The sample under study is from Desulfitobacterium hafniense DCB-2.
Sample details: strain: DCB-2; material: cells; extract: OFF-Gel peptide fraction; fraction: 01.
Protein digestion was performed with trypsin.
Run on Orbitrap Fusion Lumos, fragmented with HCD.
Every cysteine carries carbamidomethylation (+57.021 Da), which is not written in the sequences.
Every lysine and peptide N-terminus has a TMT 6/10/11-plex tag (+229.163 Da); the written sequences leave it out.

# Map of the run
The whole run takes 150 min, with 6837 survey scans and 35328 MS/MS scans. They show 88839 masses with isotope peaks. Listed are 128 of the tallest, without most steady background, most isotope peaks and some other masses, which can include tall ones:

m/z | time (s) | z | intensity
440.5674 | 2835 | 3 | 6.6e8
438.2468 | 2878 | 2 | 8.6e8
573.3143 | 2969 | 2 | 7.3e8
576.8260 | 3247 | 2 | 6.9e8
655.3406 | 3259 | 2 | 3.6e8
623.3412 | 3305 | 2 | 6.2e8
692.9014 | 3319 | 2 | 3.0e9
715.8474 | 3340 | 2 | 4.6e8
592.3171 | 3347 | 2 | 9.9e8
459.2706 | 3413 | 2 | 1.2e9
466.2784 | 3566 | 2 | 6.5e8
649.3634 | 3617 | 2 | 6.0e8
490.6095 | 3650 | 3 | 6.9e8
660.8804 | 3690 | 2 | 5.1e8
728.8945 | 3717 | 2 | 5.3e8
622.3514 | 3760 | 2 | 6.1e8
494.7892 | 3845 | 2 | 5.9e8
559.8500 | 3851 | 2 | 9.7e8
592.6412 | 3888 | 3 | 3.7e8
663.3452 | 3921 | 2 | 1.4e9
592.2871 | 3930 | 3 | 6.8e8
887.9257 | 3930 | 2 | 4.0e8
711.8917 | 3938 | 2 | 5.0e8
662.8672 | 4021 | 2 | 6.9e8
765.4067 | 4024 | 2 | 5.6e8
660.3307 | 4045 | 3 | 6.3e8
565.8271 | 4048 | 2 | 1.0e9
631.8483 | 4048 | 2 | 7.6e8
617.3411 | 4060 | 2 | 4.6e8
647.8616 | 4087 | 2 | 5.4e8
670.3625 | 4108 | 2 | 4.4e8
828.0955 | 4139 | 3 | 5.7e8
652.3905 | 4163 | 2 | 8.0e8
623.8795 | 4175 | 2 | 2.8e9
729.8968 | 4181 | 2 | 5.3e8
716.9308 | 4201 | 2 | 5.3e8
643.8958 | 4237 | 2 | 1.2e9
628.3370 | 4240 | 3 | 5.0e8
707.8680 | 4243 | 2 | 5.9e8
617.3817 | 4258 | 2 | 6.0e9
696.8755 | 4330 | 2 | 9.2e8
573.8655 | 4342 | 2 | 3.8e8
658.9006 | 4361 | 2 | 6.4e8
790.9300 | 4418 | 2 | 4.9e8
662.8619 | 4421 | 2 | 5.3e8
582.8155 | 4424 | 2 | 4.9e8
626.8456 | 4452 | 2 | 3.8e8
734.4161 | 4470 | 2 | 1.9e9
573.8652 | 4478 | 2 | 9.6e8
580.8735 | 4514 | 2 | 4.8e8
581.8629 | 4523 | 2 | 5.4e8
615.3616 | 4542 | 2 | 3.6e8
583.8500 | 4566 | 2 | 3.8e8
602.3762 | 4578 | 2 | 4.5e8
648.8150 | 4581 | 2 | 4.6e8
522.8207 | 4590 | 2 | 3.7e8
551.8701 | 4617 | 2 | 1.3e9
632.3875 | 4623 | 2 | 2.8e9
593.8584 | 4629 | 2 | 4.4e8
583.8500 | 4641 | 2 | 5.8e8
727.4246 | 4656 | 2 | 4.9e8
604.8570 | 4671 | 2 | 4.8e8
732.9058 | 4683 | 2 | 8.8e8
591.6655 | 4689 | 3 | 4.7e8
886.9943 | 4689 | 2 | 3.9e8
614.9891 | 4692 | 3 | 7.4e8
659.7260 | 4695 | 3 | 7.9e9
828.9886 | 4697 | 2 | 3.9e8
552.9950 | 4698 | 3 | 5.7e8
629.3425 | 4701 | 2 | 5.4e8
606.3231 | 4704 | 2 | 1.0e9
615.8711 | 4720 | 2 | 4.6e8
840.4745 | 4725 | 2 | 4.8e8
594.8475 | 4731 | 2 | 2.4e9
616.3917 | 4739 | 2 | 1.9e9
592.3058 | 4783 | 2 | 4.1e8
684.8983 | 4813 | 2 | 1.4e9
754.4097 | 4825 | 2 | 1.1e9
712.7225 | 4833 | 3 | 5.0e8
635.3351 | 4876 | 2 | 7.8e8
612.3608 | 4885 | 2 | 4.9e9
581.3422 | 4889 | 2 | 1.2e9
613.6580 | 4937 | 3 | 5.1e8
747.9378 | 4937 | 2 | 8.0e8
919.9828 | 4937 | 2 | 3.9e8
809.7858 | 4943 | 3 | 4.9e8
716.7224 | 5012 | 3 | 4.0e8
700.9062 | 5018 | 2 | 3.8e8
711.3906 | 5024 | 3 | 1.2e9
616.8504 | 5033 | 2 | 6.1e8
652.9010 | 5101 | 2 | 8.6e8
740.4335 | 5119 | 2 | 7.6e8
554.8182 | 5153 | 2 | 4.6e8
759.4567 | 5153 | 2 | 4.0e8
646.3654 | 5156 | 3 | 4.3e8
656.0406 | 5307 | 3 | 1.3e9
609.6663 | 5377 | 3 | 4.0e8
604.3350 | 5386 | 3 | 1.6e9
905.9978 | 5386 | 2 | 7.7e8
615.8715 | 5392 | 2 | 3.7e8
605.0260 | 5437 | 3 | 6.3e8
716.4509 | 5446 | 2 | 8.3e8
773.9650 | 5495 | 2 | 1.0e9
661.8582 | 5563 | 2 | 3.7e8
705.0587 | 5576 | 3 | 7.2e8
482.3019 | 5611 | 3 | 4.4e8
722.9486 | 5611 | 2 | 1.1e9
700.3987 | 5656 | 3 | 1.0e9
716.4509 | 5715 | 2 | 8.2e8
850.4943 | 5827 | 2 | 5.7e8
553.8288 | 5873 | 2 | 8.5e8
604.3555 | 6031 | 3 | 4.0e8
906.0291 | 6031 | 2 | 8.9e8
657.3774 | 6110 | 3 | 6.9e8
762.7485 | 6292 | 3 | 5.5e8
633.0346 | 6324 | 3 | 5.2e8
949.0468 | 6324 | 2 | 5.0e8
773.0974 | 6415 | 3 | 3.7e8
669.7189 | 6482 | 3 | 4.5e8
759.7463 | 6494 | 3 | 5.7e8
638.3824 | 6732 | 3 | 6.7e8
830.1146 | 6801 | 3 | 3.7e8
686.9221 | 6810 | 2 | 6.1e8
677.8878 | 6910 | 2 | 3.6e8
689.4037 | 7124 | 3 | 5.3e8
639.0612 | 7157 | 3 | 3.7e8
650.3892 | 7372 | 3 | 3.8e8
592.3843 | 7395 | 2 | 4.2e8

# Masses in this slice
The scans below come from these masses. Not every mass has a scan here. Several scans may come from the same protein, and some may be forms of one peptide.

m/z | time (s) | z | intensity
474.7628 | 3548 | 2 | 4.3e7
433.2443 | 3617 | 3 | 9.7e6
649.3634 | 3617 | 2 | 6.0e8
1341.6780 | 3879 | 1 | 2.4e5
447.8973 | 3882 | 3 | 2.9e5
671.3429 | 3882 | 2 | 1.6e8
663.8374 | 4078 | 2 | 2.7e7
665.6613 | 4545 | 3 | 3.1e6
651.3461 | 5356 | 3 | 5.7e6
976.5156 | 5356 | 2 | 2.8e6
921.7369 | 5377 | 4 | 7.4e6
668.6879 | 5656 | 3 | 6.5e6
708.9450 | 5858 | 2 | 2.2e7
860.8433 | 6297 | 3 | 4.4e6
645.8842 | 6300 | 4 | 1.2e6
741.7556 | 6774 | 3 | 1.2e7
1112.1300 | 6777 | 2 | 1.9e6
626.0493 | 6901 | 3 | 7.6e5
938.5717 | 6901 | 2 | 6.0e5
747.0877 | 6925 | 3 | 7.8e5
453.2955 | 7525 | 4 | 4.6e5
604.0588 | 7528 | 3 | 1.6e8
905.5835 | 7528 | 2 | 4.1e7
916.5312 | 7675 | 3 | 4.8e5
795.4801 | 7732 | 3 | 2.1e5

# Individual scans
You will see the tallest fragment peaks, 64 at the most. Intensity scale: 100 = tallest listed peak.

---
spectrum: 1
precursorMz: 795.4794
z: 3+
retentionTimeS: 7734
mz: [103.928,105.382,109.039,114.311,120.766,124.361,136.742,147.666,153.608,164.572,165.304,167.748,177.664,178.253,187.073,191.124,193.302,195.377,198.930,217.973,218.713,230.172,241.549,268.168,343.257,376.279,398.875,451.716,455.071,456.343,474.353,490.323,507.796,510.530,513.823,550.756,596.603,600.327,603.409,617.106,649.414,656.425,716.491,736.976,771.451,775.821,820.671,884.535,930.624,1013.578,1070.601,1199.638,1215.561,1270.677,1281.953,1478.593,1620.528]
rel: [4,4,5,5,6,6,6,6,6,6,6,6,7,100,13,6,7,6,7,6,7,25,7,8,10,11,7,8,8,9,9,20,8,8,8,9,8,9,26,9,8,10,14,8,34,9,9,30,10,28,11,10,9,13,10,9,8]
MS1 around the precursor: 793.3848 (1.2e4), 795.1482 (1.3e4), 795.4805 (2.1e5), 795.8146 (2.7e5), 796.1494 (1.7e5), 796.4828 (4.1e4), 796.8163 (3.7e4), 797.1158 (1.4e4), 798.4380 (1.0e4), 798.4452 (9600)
Leading candidate: IIAEDIEGEALATLILNK
Estimated probability: 0.99
Source protein: Chaperonin GroEL (groEL, B8FNT7)
Matched peaks:
* 230.172 = tag ion
* 343.257 = b1
* 376.279 = y1
* 456.343 = b2
* 490.323 = y2
* 603.409 = y3
* 656.425 = b4
* 716.491 = y4
* 771.451 = b5
* 884.535 = b6
* 930.624 = y6
* 1013.578 = b7
* 1070.601 = b8
* 1199.638 = b9
* 1270.677 = b10

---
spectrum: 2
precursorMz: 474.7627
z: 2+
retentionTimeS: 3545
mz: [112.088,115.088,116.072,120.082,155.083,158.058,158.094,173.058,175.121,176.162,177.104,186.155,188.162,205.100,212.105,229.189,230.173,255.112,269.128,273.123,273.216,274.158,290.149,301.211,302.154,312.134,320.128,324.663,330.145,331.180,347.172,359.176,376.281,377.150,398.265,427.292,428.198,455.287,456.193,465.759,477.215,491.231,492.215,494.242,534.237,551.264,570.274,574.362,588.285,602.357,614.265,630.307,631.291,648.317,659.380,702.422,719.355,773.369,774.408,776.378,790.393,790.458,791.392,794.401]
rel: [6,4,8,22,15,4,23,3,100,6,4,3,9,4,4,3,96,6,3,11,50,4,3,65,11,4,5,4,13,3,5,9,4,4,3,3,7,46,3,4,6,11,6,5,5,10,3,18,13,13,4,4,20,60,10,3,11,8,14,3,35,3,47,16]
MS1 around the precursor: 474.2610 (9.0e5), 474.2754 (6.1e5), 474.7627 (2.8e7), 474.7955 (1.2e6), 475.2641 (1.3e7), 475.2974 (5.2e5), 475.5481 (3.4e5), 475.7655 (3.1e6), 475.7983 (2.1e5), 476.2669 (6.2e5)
Leading candidate: APGFGDR
Estimated probability: 0.99
Source protein: Chaperonin GroEL (groEL, B8FNT7)
Matched peaks:
* 112.088 = imm(R-NH3)
* 120.082 = imm(F)
* 155.083 = internal PG
* 158.094 = y1-NH3
* 173.058 = internal GD
* 175.121 = y1
* 177.104 = internal GF-CO
* 205.100 = internal GF
* 230.173 = tag ion
* 273.123 = y2-NH3
* 273.216 = a1
* 290.149 = y2
* 301.211 = b1
* 302.154 = internal PGF
* 320.128 = internal FGD
* 324.663 = y6++
* 330.145 = y3-NH3
* 347.172 = y3
* 359.176 = internal PGFG
* 377.150 = internal GFGD
* 398.265 = b2
* 427.292 = a3
* 455.287 = b3
* 465.759 = parent-H2O++
* 477.215 = y4-NH3
* 494.242 = y4
* 534.237 = y5-NH3
* 551.264 = y5
* 574.362 = a4
* 602.357 = b4
* 630.307 = y6-H2O
* 631.291 = y6-NH3
* 648.317 = y6
* 659.380 = b5
* 774.408 = b6

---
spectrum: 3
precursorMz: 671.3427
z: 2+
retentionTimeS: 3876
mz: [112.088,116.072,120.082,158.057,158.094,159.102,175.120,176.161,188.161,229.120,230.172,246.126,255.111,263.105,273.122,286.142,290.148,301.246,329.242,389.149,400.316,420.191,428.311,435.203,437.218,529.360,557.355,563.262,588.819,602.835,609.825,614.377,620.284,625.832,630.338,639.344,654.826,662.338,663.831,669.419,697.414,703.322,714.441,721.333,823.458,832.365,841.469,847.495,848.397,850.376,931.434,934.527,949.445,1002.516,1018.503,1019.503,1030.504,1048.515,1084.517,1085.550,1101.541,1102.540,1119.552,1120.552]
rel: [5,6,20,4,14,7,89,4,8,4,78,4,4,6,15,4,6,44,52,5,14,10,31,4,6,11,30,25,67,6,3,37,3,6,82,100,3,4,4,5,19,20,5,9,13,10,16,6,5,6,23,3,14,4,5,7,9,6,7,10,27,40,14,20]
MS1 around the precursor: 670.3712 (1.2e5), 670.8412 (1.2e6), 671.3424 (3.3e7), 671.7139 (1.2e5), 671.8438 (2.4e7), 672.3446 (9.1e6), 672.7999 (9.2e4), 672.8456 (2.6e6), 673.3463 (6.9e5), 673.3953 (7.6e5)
Leading candidate: VVEGM[Dioxidation]QFDR
Estimated probability: 0.90
Source protein: Chaperonin GroEL (groEL, B8FNT7)
Matched peaks:
* 112.088 = imm(R-NH3)
* 120.082 = imm(F)
* 158.094 = y1-NH3
* 175.120 = y1
* 230.172 = tag ion
* 273.122 = y2-NH3
* 286.142 = internal VEG
* 290.148 = y2
* 301.246 = a1
* 329.242 = b1
* 400.316 = a2
* 420.191 = y3-NH3
* 428.311 = b2
* 437.218 = y3
* 529.360 = a3
* 557.355 = b3
* 614.377 = b4
* 662.338 = parent-H2O++

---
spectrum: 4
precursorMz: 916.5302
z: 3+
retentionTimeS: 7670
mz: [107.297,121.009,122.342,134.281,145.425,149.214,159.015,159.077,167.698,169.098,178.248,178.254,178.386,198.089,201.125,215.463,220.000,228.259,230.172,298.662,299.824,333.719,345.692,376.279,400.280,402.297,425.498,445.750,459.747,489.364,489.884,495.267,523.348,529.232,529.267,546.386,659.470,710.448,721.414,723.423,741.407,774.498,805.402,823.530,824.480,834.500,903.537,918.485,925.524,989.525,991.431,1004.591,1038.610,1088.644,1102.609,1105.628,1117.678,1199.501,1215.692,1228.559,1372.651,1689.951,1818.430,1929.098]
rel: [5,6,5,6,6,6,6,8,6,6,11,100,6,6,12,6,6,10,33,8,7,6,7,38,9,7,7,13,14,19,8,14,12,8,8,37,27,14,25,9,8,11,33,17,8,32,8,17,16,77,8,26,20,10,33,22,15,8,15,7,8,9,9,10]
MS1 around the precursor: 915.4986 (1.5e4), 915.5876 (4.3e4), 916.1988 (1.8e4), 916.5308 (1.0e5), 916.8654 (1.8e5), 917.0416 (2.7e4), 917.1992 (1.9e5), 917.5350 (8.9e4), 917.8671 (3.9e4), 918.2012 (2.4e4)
Leading candidate: AM[Oxidation]LEDIAILTGGTVITEDLGLK
Estimated probability: 0.99
Source protein: Chaperonin GroEL (groEL, B8FNT7)
Matched peaks:
* 230.172 = tag ion
* 376.279 = y1
* 489.364 = y2
* 546.386 = y3
* 659.470 = y4
* 741.407 = b5-CH4SO
* 774.498 = y5
* 805.402 = b5
* 903.537 = y6
* 918.485 = b6
* 925.524 = b7-CH4SO
* 989.525 = b7
* 1004.591 = y7
* 1038.610 = b8-CH4SO
* 1102.609 = b8
* 1117.678 = y8
* 1215.692 = b9

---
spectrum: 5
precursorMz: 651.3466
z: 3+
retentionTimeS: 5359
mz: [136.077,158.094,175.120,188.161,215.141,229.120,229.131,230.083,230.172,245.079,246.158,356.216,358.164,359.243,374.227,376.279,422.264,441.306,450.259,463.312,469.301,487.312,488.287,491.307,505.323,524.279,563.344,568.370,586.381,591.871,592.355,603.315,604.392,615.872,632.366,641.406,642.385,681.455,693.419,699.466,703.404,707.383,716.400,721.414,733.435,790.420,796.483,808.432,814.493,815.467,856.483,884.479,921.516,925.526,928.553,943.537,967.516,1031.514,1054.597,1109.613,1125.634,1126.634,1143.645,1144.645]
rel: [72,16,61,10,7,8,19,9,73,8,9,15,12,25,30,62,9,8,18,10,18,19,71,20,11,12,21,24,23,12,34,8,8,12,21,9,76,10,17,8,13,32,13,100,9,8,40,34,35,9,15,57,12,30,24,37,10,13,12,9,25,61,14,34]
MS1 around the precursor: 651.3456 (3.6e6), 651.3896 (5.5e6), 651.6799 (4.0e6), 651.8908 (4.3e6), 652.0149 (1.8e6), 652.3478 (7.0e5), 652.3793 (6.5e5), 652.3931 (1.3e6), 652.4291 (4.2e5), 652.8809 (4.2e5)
Leading candidate: GYLSAYM[Oxidation]ITDTDK
Estimated probability: 0.99
Source protein: Chaperonin GroEL (groEL, B8FNT7)
Matched peaks:
* 136.077 = imm(Y)
* 230.172 = tag ion
* 246.158 = y2++
* 376.279 = y1
* 422.264 = a2
* 450.259 = b2
* 491.307 = y2
* 563.344 = b3
* 592.355 = y3
* 632.366 = b4-H2O
* 693.419 = a5
* 703.404 = b5-H2O
* 707.383 = y4
* 721.414 = b5
* 790.420 = y5-H2O
* 808.432 = y5
* 856.483 = a6
* 884.479 = b6
* 921.516 = y6
* 967.516 = b7-CH4SO
* 1031.514 = b7

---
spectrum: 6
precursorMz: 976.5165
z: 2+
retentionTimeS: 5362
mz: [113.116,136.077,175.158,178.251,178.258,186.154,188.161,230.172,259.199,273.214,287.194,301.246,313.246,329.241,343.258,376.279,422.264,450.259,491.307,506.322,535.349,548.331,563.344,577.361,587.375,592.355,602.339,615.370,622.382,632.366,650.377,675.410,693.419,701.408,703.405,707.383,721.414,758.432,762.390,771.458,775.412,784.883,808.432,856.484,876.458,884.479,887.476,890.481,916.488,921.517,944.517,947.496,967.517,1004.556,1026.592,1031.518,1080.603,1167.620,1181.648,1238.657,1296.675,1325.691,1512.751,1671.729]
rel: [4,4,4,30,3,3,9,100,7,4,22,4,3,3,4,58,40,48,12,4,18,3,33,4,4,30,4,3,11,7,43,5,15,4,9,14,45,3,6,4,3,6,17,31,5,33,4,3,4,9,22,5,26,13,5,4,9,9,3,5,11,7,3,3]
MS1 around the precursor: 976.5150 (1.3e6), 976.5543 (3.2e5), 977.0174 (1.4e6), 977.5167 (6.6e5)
The same neutral mass as scan 5, in a different charge state and at about the same time. The peaks in common include that scan's b6, b7, y1, y2, y3, y4, y5 and y6.
Leading candidate: GYLSAYM[Oxidation]ITDTDK
Estimated probability: 0.99
Source protein: Chaperonin GroEL (groEL, B8FNT7)
Matched peaks:
* 136.077 = imm(Y)
* 230.172 = tag ion
* 259.199 = a1
* 287.194 = b1
* 376.279 = y1
* 422.264 = a2
* 450.259 = b2
* 491.307 = y2
* 535.349 = a3
* 563.344 = b3
* 592.355 = y3
* 622.382 = a4
* 632.366 = b4-H2O
* 650.377 = b4
* 693.419 = a5
* 703.405 = b5-H2O
* 707.383 = y4
* 721.414 = b5
* 808.432 = y5
* 856.484 = a6
* 884.479 = b6
* 921.517 = y6
* 944.517 = parent-CH4SO++
* 967.517 = parent-H2O++
* 1004.556 = y7-CH4SO
* 1031.518 = b7
* 1080.603 = b8-CH4SO
* 1167.620 = y8-CH4SO
* 1181.648 = b9-CH4SO
* 1238.657 = y9-CH4SO
* 1296.675 = b10-CH4SO
* 1325.691 = y10-CH4SO
* 1512.751 = b12-CH4SO

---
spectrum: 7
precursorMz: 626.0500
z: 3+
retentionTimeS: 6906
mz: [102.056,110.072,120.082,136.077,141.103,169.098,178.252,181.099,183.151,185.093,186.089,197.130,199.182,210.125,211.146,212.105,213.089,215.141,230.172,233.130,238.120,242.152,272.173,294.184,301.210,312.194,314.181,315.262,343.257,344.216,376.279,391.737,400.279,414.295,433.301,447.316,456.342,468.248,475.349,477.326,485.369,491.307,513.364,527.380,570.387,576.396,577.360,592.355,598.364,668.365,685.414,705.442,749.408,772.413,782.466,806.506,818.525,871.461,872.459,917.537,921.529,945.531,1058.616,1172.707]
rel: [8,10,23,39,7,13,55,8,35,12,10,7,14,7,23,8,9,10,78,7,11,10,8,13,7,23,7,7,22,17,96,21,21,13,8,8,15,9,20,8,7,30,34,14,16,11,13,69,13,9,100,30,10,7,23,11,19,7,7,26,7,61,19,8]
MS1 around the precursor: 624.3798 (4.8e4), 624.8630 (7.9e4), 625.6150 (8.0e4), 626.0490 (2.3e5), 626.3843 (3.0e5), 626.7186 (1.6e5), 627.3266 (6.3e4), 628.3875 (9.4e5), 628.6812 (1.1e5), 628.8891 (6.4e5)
Leading candidate: ILNDPYILITDK
Estimated probability: 0.99
Source protein: Chaperonin GroEL (groEL, B8FNT7)
Matched peaks:
* 136.077 = imm(Y)
* 185.093 = internal DP-CO
* 197.130 = internal IT-H2O
* 213.089 = internal DP
* 215.141 = internal IT
* 230.172 = tag ion
* 315.262 = a1
* 343.257 = b1
* 344.216 = y4-H2O++
* 376.279 = y1
* 456.342 = b2
* 491.307 = y2
* 570.387 = b3
* 592.355 = y3
* 685.414 = b4
* 705.442 = y4
* 782.466 = b5
* 818.525 = y5
* 917.537 = a6
* 945.531 = b6
* 1058.616 = b7

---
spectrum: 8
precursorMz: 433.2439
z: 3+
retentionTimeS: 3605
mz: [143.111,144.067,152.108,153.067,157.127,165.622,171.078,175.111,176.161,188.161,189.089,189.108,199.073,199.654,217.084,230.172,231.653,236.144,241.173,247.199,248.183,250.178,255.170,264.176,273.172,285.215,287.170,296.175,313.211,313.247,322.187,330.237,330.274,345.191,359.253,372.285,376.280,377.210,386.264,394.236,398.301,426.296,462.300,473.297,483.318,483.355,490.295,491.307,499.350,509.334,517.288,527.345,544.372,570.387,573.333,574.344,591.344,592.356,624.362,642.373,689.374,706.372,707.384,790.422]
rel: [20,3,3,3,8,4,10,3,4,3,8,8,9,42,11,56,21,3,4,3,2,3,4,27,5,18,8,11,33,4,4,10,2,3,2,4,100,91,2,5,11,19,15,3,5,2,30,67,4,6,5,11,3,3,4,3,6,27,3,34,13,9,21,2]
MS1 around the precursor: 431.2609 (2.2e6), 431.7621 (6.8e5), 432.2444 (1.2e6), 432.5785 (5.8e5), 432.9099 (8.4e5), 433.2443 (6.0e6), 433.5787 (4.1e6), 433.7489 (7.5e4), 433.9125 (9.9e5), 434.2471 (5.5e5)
Against scan 5, this peptide measures about 654.31 Da lighter. The peaks in common include scan 5's y1, y2, y3 and y4. Shifted by that mass: that scan's b7 to 377.210 (b1 here).
Leading candidate: M[Oxidation]ITDTDK
Estimated probability: 0.99
Source protein: Chaperonin GroEL (groEL, B8FNT7)
Matched peaks:
* 189.089 = internal TD-CO
* 199.073 = internal TD-H2O
* 217.084 = internal TD
* 230.172 = tag ion
* 345.191 = y4-H2O++
* 359.253 = y1-NH3
* 376.280 = y1
* 377.210 = b1
* 426.296 = b2-CH4SO
* 462.300 = a2
* 473.297 = y2-H2O
* 490.295 = b2
* 491.307 = y2
* 527.345 = b3-CH4SO
* 573.333 = b3-H2O
* 574.344 = y3-H2O
* 591.344 = b3
* 592.356 = y3
* 642.373 = b4-CH4SO
* 689.374 = y4-H2O
* 706.372 = b4
* 707.384 = y4
* 790.422 = y5-H2O

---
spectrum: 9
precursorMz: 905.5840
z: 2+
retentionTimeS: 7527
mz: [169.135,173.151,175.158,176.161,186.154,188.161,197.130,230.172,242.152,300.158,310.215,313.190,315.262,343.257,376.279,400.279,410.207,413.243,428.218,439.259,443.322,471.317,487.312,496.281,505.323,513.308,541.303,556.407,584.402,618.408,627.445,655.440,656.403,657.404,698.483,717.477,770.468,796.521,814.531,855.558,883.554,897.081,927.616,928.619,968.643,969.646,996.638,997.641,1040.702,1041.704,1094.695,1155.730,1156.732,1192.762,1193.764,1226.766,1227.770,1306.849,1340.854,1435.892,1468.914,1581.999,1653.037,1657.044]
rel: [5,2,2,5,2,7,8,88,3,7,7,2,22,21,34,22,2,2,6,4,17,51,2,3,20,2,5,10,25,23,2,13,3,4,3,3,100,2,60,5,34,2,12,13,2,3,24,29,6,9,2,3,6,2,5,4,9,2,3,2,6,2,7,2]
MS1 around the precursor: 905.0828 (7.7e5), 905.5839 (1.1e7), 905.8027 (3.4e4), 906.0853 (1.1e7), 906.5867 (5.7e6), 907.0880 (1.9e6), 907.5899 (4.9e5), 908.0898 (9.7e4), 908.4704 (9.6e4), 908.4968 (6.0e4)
Leading candidate: IGAIADILPVLEK
Estimated probability: 0.99
Source protein: Chaperonin GroEL (groEL, B8FNT7)
Matched peaks:
* 169.135 = internal PV-CO
* 197.130 = internal PV
* 230.172 = tag ion
* 242.152 = internal GAI
* 300.158 = internal IAD
* 310.215 = internal LPV
* 313.190 = internal GAIA
* 315.262 = a1
* 343.257 = b1
* 376.279 = y1
* 400.279 = b2
* 413.243 = internal IADI
* 439.259 = internal DILP
* 443.322 = a3
* 471.317 = b3
* 487.312 = y2-H2O
* 505.323 = y2
* 556.407 = a4
* 584.402 = b4
* 618.408 = y3
* 627.445 = a5
* 655.440 = b5
* 717.477 = y4
* 770.468 = b6
* 796.521 = y5-H2O
* 814.531 = y5
* 855.558 = a7
* 883.554 = b7
* 927.616 = y6
* 928.619 = y6 iso1
* 968.643 = a8
* 996.638 = b8
* 997.641 = b8 iso1
* 1040.702 = y7
* 1155.730 = y8
* 1192.762 = b10
* 1226.766 = y9

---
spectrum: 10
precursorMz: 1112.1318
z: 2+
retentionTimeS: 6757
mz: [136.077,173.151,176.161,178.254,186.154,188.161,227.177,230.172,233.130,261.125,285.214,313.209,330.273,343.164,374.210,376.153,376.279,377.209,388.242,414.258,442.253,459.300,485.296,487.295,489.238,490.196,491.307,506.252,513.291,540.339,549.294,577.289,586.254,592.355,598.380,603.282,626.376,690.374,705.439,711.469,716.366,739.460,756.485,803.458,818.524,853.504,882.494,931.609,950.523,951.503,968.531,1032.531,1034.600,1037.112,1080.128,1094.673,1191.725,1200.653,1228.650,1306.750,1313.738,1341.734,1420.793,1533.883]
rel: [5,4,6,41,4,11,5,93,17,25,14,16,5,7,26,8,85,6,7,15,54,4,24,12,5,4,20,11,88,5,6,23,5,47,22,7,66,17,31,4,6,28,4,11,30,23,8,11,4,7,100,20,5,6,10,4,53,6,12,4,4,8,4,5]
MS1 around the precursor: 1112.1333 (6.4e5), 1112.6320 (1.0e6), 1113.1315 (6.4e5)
Against scan 7, this peptide measures about 347.12 Da heavier. Recurring here: that scan's y1, y2, y3, y4 and y5. Moved by the same mass: that scan's b1 to 690.374 (b4 here), b2 to 803.458 (b5 here), b4 to 1032.531 (b7 here).
Leading candidate: M[Oxidation]EAILNDPYILITDK
Estimated probability: 0.99
Source protein: Chaperonin GroEL (groEL, B8FNT7)
Matched peaks:
* 136.077 = imm(Y)
* 230.172 = tag ion
* 343.164 = internal LND
* 374.210 = internal PYI
* 376.153 = internal DPY
* 376.279 = y1
* 377.209 = b1
* 442.253 = b2-CH4SO
* 487.295 = internal PYIL
* 489.238 = internal DPYI
* 490.196 = internal NDPY
* 491.307 = y2
* 506.252 = b2
* 513.291 = b3-CH4SO
* 549.294 = a3
* 577.289 = b3
* 592.355 = y3
* 626.376 = b4-CH4SO
* 690.374 = b4
* 705.439 = y4
* 739.460 = b5-CH4SO
* 803.458 = b5
* 818.524 = y5
* 853.504 = b6-CH4SO
* 931.609 = y6
* 968.531 = b7-CH4SO
* 1032.531 = b7
* 1080.128 = parent-CH4SO++
* 1094.673 = y7
* 1191.725 = y8
* 1228.650 = b9-CH4SO
* 1306.750 = y9
* 1341.734 = b10-CH4SO
* 1420.793 = y10
* 1533.883 = y11

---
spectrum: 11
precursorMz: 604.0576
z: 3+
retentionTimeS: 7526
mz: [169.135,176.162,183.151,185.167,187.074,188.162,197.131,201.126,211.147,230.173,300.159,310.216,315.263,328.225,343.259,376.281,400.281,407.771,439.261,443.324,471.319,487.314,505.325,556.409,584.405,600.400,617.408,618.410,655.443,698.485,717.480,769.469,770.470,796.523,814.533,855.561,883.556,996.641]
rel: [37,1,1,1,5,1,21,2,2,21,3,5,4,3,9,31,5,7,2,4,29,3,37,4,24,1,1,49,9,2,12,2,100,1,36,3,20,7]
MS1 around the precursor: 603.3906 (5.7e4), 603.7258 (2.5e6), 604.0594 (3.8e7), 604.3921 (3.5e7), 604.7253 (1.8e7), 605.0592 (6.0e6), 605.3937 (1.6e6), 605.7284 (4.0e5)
The same neutral mass as scan 9, at another charge and at about the same time. The peaks in common include scan 9's b6, b7, b8, y1, y2, y3, y4 and y5.
Leading candidate: IGAIADILPVLEK
Estimated probability: 0.99
Source protein: Chaperonin GroEL (groEL, B8FNT7)
Matched peaks:
* 169.135 = internal PV-CO
* 183.151 = internal LP-CO
* 187.074 = internal AD
* 197.131 = internal PV
* 211.147 = internal LP
* 230.173 = tag ion
* 300.159 = internal IAD
* 310.216 = internal LPV
* 315.263 = a1
* 343.259 = b1
* 376.281 = y1
* 400.281 = b2
* 407.771 = y5++
* 439.261 = internal DILP
* 443.324 = a3
* 471.319 = b3
* 487.314 = y2-H2O
* 505.325 = y2
* 556.409 = a4
* 584.405 = b4
* 600.400 = y3-H2O
* 618.410 = y3
* 655.443 = b5
* 717.480 = y4
* 770.470 = b6
* 796.523 = y5-H2O
* 814.533 = y5
* 855.561 = a7
* 883.556 = b7
* 996.641 = b8

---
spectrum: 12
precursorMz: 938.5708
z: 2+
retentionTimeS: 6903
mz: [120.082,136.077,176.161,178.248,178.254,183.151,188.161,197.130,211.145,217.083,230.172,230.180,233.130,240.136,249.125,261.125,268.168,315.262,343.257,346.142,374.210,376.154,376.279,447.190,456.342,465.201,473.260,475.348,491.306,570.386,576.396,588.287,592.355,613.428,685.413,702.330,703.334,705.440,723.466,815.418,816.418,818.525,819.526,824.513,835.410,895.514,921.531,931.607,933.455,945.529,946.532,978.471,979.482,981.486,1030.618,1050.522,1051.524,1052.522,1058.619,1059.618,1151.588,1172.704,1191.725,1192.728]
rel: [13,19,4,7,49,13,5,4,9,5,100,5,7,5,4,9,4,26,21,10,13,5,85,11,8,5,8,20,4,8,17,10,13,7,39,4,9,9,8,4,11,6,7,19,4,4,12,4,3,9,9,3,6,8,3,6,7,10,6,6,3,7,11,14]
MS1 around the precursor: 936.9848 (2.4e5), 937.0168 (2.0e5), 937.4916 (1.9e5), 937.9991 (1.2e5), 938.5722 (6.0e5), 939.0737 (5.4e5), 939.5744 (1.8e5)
The same neutral mass as scan 7, in a different charge state and at about the same time. Recurring here: scan 7's b4, b6, b7, y1, y2, y3, y4 and y5.
Leading candidate: ILNDPYILITDK
Estimated probability: 0.99
Source protein: Chaperonin GroEL (groEL, B8FNT7)
Matched peaks:
* 136.077 = imm(Y)
* 230.172 = tag ion
* 315.262 = a1
* 343.257 = b1
* 374.210 = internal PYI
* 376.154 = internal DPY
* 376.279 = y1
* 456.342 = b2
* 491.306 = y2
* 570.386 = b3
* 592.355 = y3
* 685.413 = b4
* 705.440 = y4
* 818.525 = y5
* 931.607 = y6
* 945.529 = b6
* 946.532 = b6 iso1
* 1030.618 = a7
* 1058.619 = b7
* 1059.618 = b7 iso1
* 1191.725 = y8
* 1192.728 = y8 iso1

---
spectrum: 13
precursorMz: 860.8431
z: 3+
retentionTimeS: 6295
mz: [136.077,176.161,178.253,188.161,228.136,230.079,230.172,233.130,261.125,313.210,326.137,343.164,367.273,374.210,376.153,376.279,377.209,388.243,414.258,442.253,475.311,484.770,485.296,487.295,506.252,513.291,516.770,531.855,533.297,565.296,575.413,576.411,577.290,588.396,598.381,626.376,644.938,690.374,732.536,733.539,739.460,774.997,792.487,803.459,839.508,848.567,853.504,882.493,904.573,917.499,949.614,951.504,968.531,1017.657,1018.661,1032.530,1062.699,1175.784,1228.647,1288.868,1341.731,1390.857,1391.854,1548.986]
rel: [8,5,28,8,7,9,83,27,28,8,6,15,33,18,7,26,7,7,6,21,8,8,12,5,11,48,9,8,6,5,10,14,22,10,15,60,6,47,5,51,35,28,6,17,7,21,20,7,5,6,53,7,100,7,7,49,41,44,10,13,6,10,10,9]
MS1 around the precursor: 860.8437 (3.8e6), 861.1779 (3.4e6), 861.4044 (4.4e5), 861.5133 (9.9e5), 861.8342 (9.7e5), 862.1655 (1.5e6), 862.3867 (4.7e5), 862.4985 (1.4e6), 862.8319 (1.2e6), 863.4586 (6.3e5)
Against scan 10, this peptide measures about 357.26 Da heavier. Shared peaks include that scan's b1, b2, b3, b4, b5, b7 and y1. Moved by the same mass: scan 10's y2 to 848.567 (y3 here), y3 to 949.614 (y4 here), y4 to 1062.699 (y5 here), y5 to 1175.784 (y6 here), y6 to 1288.868 (y7 here).
Leading candidate: M[Oxidation]EAILNDPYILITDKK
Estimated probability: 0.99
Source protein: Chaperonin GroEL (groEL, B8FNT7)
Matched peaks:
* 136.077 = imm(Y)
* 228.136 = internal LN
* 230.079 = internal ND
* 230.172 = tag ion
* 233.130 = internal PY-CO
* 261.125 = internal PY
* 343.164 = internal LND
* 367.273 = y2++
* 374.210 = internal PYI
* 376.153 = internal DPY
* 376.279 = y1
* 377.209 = b1
* 442.253 = b2-CH4SO
* 475.311 = y4++
* 487.295 = internal PYIL
* 506.252 = b2
* 513.291 = b3-CH4SO
* 531.855 = y5++
* 577.290 = b3
* 588.396 = y6++
* 626.376 = b4-CH4SO
* 644.938 = y7++
* 690.374 = b4
* 733.539 = y2
* 739.460 = b5-CH4SO
* 774.997 = y9++
* 803.459 = b5
* 839.508 = parent-CH4SO+++
* 848.567 = y3
* 853.504 = b6-CH4SO
* 917.499 = b6
* 949.614 = y4
* 968.531 = b7-CH4SO
* 1032.530 = b7
* 1062.699 = y5
* 1175.784 = y6
* 1228.647 = b9-CH4SO
* 1288.868 = y7
* 1341.731 = b10-CH4SO
* 1548.986 = y9

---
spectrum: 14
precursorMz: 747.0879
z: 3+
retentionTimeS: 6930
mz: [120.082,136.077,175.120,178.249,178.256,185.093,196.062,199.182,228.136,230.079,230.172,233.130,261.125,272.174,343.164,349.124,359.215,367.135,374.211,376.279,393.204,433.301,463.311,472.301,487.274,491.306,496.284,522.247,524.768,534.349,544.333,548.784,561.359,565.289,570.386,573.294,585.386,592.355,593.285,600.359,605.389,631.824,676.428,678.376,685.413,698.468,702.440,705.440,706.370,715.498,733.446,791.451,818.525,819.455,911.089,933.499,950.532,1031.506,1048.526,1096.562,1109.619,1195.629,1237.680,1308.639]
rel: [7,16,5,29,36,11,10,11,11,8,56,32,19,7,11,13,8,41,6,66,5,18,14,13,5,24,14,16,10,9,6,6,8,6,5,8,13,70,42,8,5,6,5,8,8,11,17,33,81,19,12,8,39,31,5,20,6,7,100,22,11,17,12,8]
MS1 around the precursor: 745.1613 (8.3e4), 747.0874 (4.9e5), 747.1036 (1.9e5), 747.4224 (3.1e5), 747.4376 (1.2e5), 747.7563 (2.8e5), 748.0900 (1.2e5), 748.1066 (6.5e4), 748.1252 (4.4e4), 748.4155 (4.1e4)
Relative to scan 10, this peptide measures about 15.99 Da heavier. The peaks in common include scan 10's y1, y2, y3, y4 and y5. Moved by the same mass: that scan's b1 to 393.204, b2 to 522.247, b3 to 593.285, b4 to 706.370, b5 to 819.455.
Leading candidate: M[Dioxidation]EAILNDPYILITDK
Estimated probability: 0.90
Source protein: Chaperonin GroEL (groEL, B8FNT7)
Matched peaks:
* 136.077 = imm(Y)
* 228.136 = internal LN
* 230.079 = internal ND
* 230.172 = tag ion
* 233.130 = internal PY-CO
* 261.125 = internal PY
* 343.164 = internal LND
* 374.211 = internal PYI
* 376.279 = y1
* 393.204 = b1
* 491.306 = y2
* 522.247 = b2
* 565.289 = a3
* 592.355 = y3
* 593.285 = b3
* 678.376 = a4
* 705.440 = y4
* 706.370 = b4
* 818.525 = y5
* 819.455 = b5
* 933.499 = b6
* 1031.506 = b7-NH3
* 1048.526 = b7
* 1308.639 = b9

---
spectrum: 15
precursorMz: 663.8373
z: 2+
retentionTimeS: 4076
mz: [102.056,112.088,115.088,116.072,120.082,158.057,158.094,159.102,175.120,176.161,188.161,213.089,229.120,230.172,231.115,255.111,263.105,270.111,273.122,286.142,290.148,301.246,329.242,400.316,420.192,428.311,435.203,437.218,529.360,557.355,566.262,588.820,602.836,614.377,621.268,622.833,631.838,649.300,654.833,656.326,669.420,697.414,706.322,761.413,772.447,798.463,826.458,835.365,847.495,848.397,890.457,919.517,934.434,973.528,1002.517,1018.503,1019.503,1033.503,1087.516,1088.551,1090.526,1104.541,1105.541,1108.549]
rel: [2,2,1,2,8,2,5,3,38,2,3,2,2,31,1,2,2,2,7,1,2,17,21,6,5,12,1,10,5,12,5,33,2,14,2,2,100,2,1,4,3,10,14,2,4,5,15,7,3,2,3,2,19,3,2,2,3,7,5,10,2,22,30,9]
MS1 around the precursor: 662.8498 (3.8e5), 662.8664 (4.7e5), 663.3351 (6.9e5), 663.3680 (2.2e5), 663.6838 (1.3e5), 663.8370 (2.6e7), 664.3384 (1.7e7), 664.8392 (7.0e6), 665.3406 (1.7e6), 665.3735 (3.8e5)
Against scan 3, the neutral mass is about 15.01 Da lighter. Shared peaks include scan 3's b1, b2, b3, b4, y1, y2 and y3.
Leading candidate: VVEGM[Oxidation]Q[Deamidated]FDR
Estimated probability: 0.99
Source protein: Chaperonin GroEL (groEL, B8FNT7)
Matched peaks:
* 102.056 = imm(E)
* 112.088 = imm(R-NH3)
* 120.082 = imm(F)
* 158.094 = y1-NH3
* 175.120 = y1
* 230.172 = tag ion
* 273.122 = y2-NH3
* 286.142 = internal VEG
* 290.148 = y2
* 301.246 = a1
* 329.242 = b1
* 400.316 = a2
* 420.192 = y3-NH3
* 428.311 = b2
* 437.218 = y3
* 529.360 = a3
* 557.355 = b3
* 566.262 = y4
* 614.377 = b4
* 631.838 = parent-CH4SO++
* 649.300 = y5-CH4SO
* 654.833 = parent-H2O++
* 697.414 = b5-CH4SO
* 706.322 = y6-CH4SO
* 761.413 = b5
* 826.458 = b6-CH4SO
* 835.365 = y7-CH4SO
* 890.457 = b6
* 934.434 = y8-CH4SO
* 973.528 = b7-CH4SO
* 1088.551 = b8-CH4SO

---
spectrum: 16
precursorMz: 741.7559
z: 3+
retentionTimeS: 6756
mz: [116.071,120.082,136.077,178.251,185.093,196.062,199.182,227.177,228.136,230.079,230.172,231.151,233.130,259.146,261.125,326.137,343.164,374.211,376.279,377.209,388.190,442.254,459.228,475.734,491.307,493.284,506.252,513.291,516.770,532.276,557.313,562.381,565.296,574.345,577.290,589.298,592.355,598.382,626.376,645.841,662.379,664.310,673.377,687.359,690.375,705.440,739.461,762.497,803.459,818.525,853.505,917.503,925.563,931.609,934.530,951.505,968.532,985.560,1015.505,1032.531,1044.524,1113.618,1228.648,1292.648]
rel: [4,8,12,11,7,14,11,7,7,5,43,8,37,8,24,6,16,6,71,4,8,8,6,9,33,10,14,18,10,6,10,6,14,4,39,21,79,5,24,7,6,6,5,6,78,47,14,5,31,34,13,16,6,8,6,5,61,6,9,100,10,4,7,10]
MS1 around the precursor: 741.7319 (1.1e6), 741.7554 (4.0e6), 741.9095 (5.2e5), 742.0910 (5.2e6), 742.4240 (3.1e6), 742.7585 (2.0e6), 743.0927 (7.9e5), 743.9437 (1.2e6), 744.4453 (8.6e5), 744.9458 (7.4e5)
Same neutral mass as scan 10, at another charge and at about the same time. Shared peaks include scan 10's b5, b7, y1, y2, y3, y4, y5 and y6.
Leading candidate: M[Oxidation]EAILNDPYILITDK
Estimated probability: 0.99
Source protein: Chaperonin GroEL (groEL, B8FNT7)
Matched peaks:
* 136.077 = imm(Y)
* 199.182 = internal IL-CO
* 227.177 = internal IL
* 228.136 = internal LN
* 230.079 = internal ND
* 230.172 = tag ion
* 233.130 = internal PY-CO
* 261.125 = internal PY
* 343.164 = internal LND
* 374.211 = internal PYI
* 376.279 = y1
* 377.209 = b1
* 442.254 = b2-CH4SO
* 491.307 = y2
* 506.252 = b2
* 513.291 = b3-CH4SO
* 574.345 = y3-H2O
* 577.290 = b3
* 592.355 = y3
* 626.376 = b4-CH4SO
* 662.379 = a4
* 690.375 = b4
* 705.440 = y4
* 739.461 = b5-CH4SO
* 803.459 = b5
* 818.525 = y5
* 853.505 = b6-CH4SO
* 917.503 = b6
* 931.609 = y6
* 968.532 = b7-CH4SO
* 1015.505 = b7-NH3
* 1032.531 = b7
* 1228.648 = b9-CH4SO
* 1292.648 = b9

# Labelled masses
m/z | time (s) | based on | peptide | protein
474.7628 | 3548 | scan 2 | APGFGDR | groEL
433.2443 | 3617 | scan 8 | M[Oxidation]ITDTDK | groEL
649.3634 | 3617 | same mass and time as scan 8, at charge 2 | M[Oxidation]ITDTDK | groEL
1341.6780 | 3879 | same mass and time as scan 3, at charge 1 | VVEGM[Dioxidation]QFDR | groEL
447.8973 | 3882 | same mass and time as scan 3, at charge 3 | VVEGM[Dioxidation]QFDR | groEL
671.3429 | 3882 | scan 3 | VVEGM[Dioxidation]QFDR | groEL
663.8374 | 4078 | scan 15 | VVEGM[Oxidation]Q[Deamidated]FDR | groEL
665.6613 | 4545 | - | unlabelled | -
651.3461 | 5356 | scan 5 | GYLSAYM[Oxidation]ITDTDK | groEL
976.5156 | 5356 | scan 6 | GYLSAYM[Oxidation]ITDTDK | groEL
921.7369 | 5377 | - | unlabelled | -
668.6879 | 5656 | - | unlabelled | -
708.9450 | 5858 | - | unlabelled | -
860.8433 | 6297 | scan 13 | M[Oxidation]EAILNDPYILITDKK | groEL
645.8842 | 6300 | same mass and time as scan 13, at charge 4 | M[Oxidation]EAILNDPYILITDKK | groEL
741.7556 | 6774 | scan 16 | M[Oxidation]EAILNDPYILITDK | groEL
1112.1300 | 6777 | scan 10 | M[Oxidation]EAILNDPYILITDK | groEL
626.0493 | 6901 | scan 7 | ILNDPYILITDK | groEL
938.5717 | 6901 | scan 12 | ILNDPYILITDK | groEL
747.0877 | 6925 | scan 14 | M[Dioxidation]EAILNDPYILITDK | groEL
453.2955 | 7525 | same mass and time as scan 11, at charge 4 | IGAIADILPVLEK | groEL
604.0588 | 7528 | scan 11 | IGAIADILPVLEK | groEL
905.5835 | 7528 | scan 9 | IGAIADILPVLEK | groEL
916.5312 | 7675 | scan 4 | AM[Oxidation]LEDIAILTGGTVITEDLGLK | groEL
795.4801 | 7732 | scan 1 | IIAEDIEGEALATLILNK | groEL

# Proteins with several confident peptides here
- Scans 1, 2, 3, 4, 5, 6, 7, 8, 9, 10, 11, 12, 13, 14, 15 and 16: 10 peptides of Chaperonin GroEL (groEL, B8FNT7). These scans cover residues 187-237, 247-264, 276-282 and 285-306 of its 544 residues.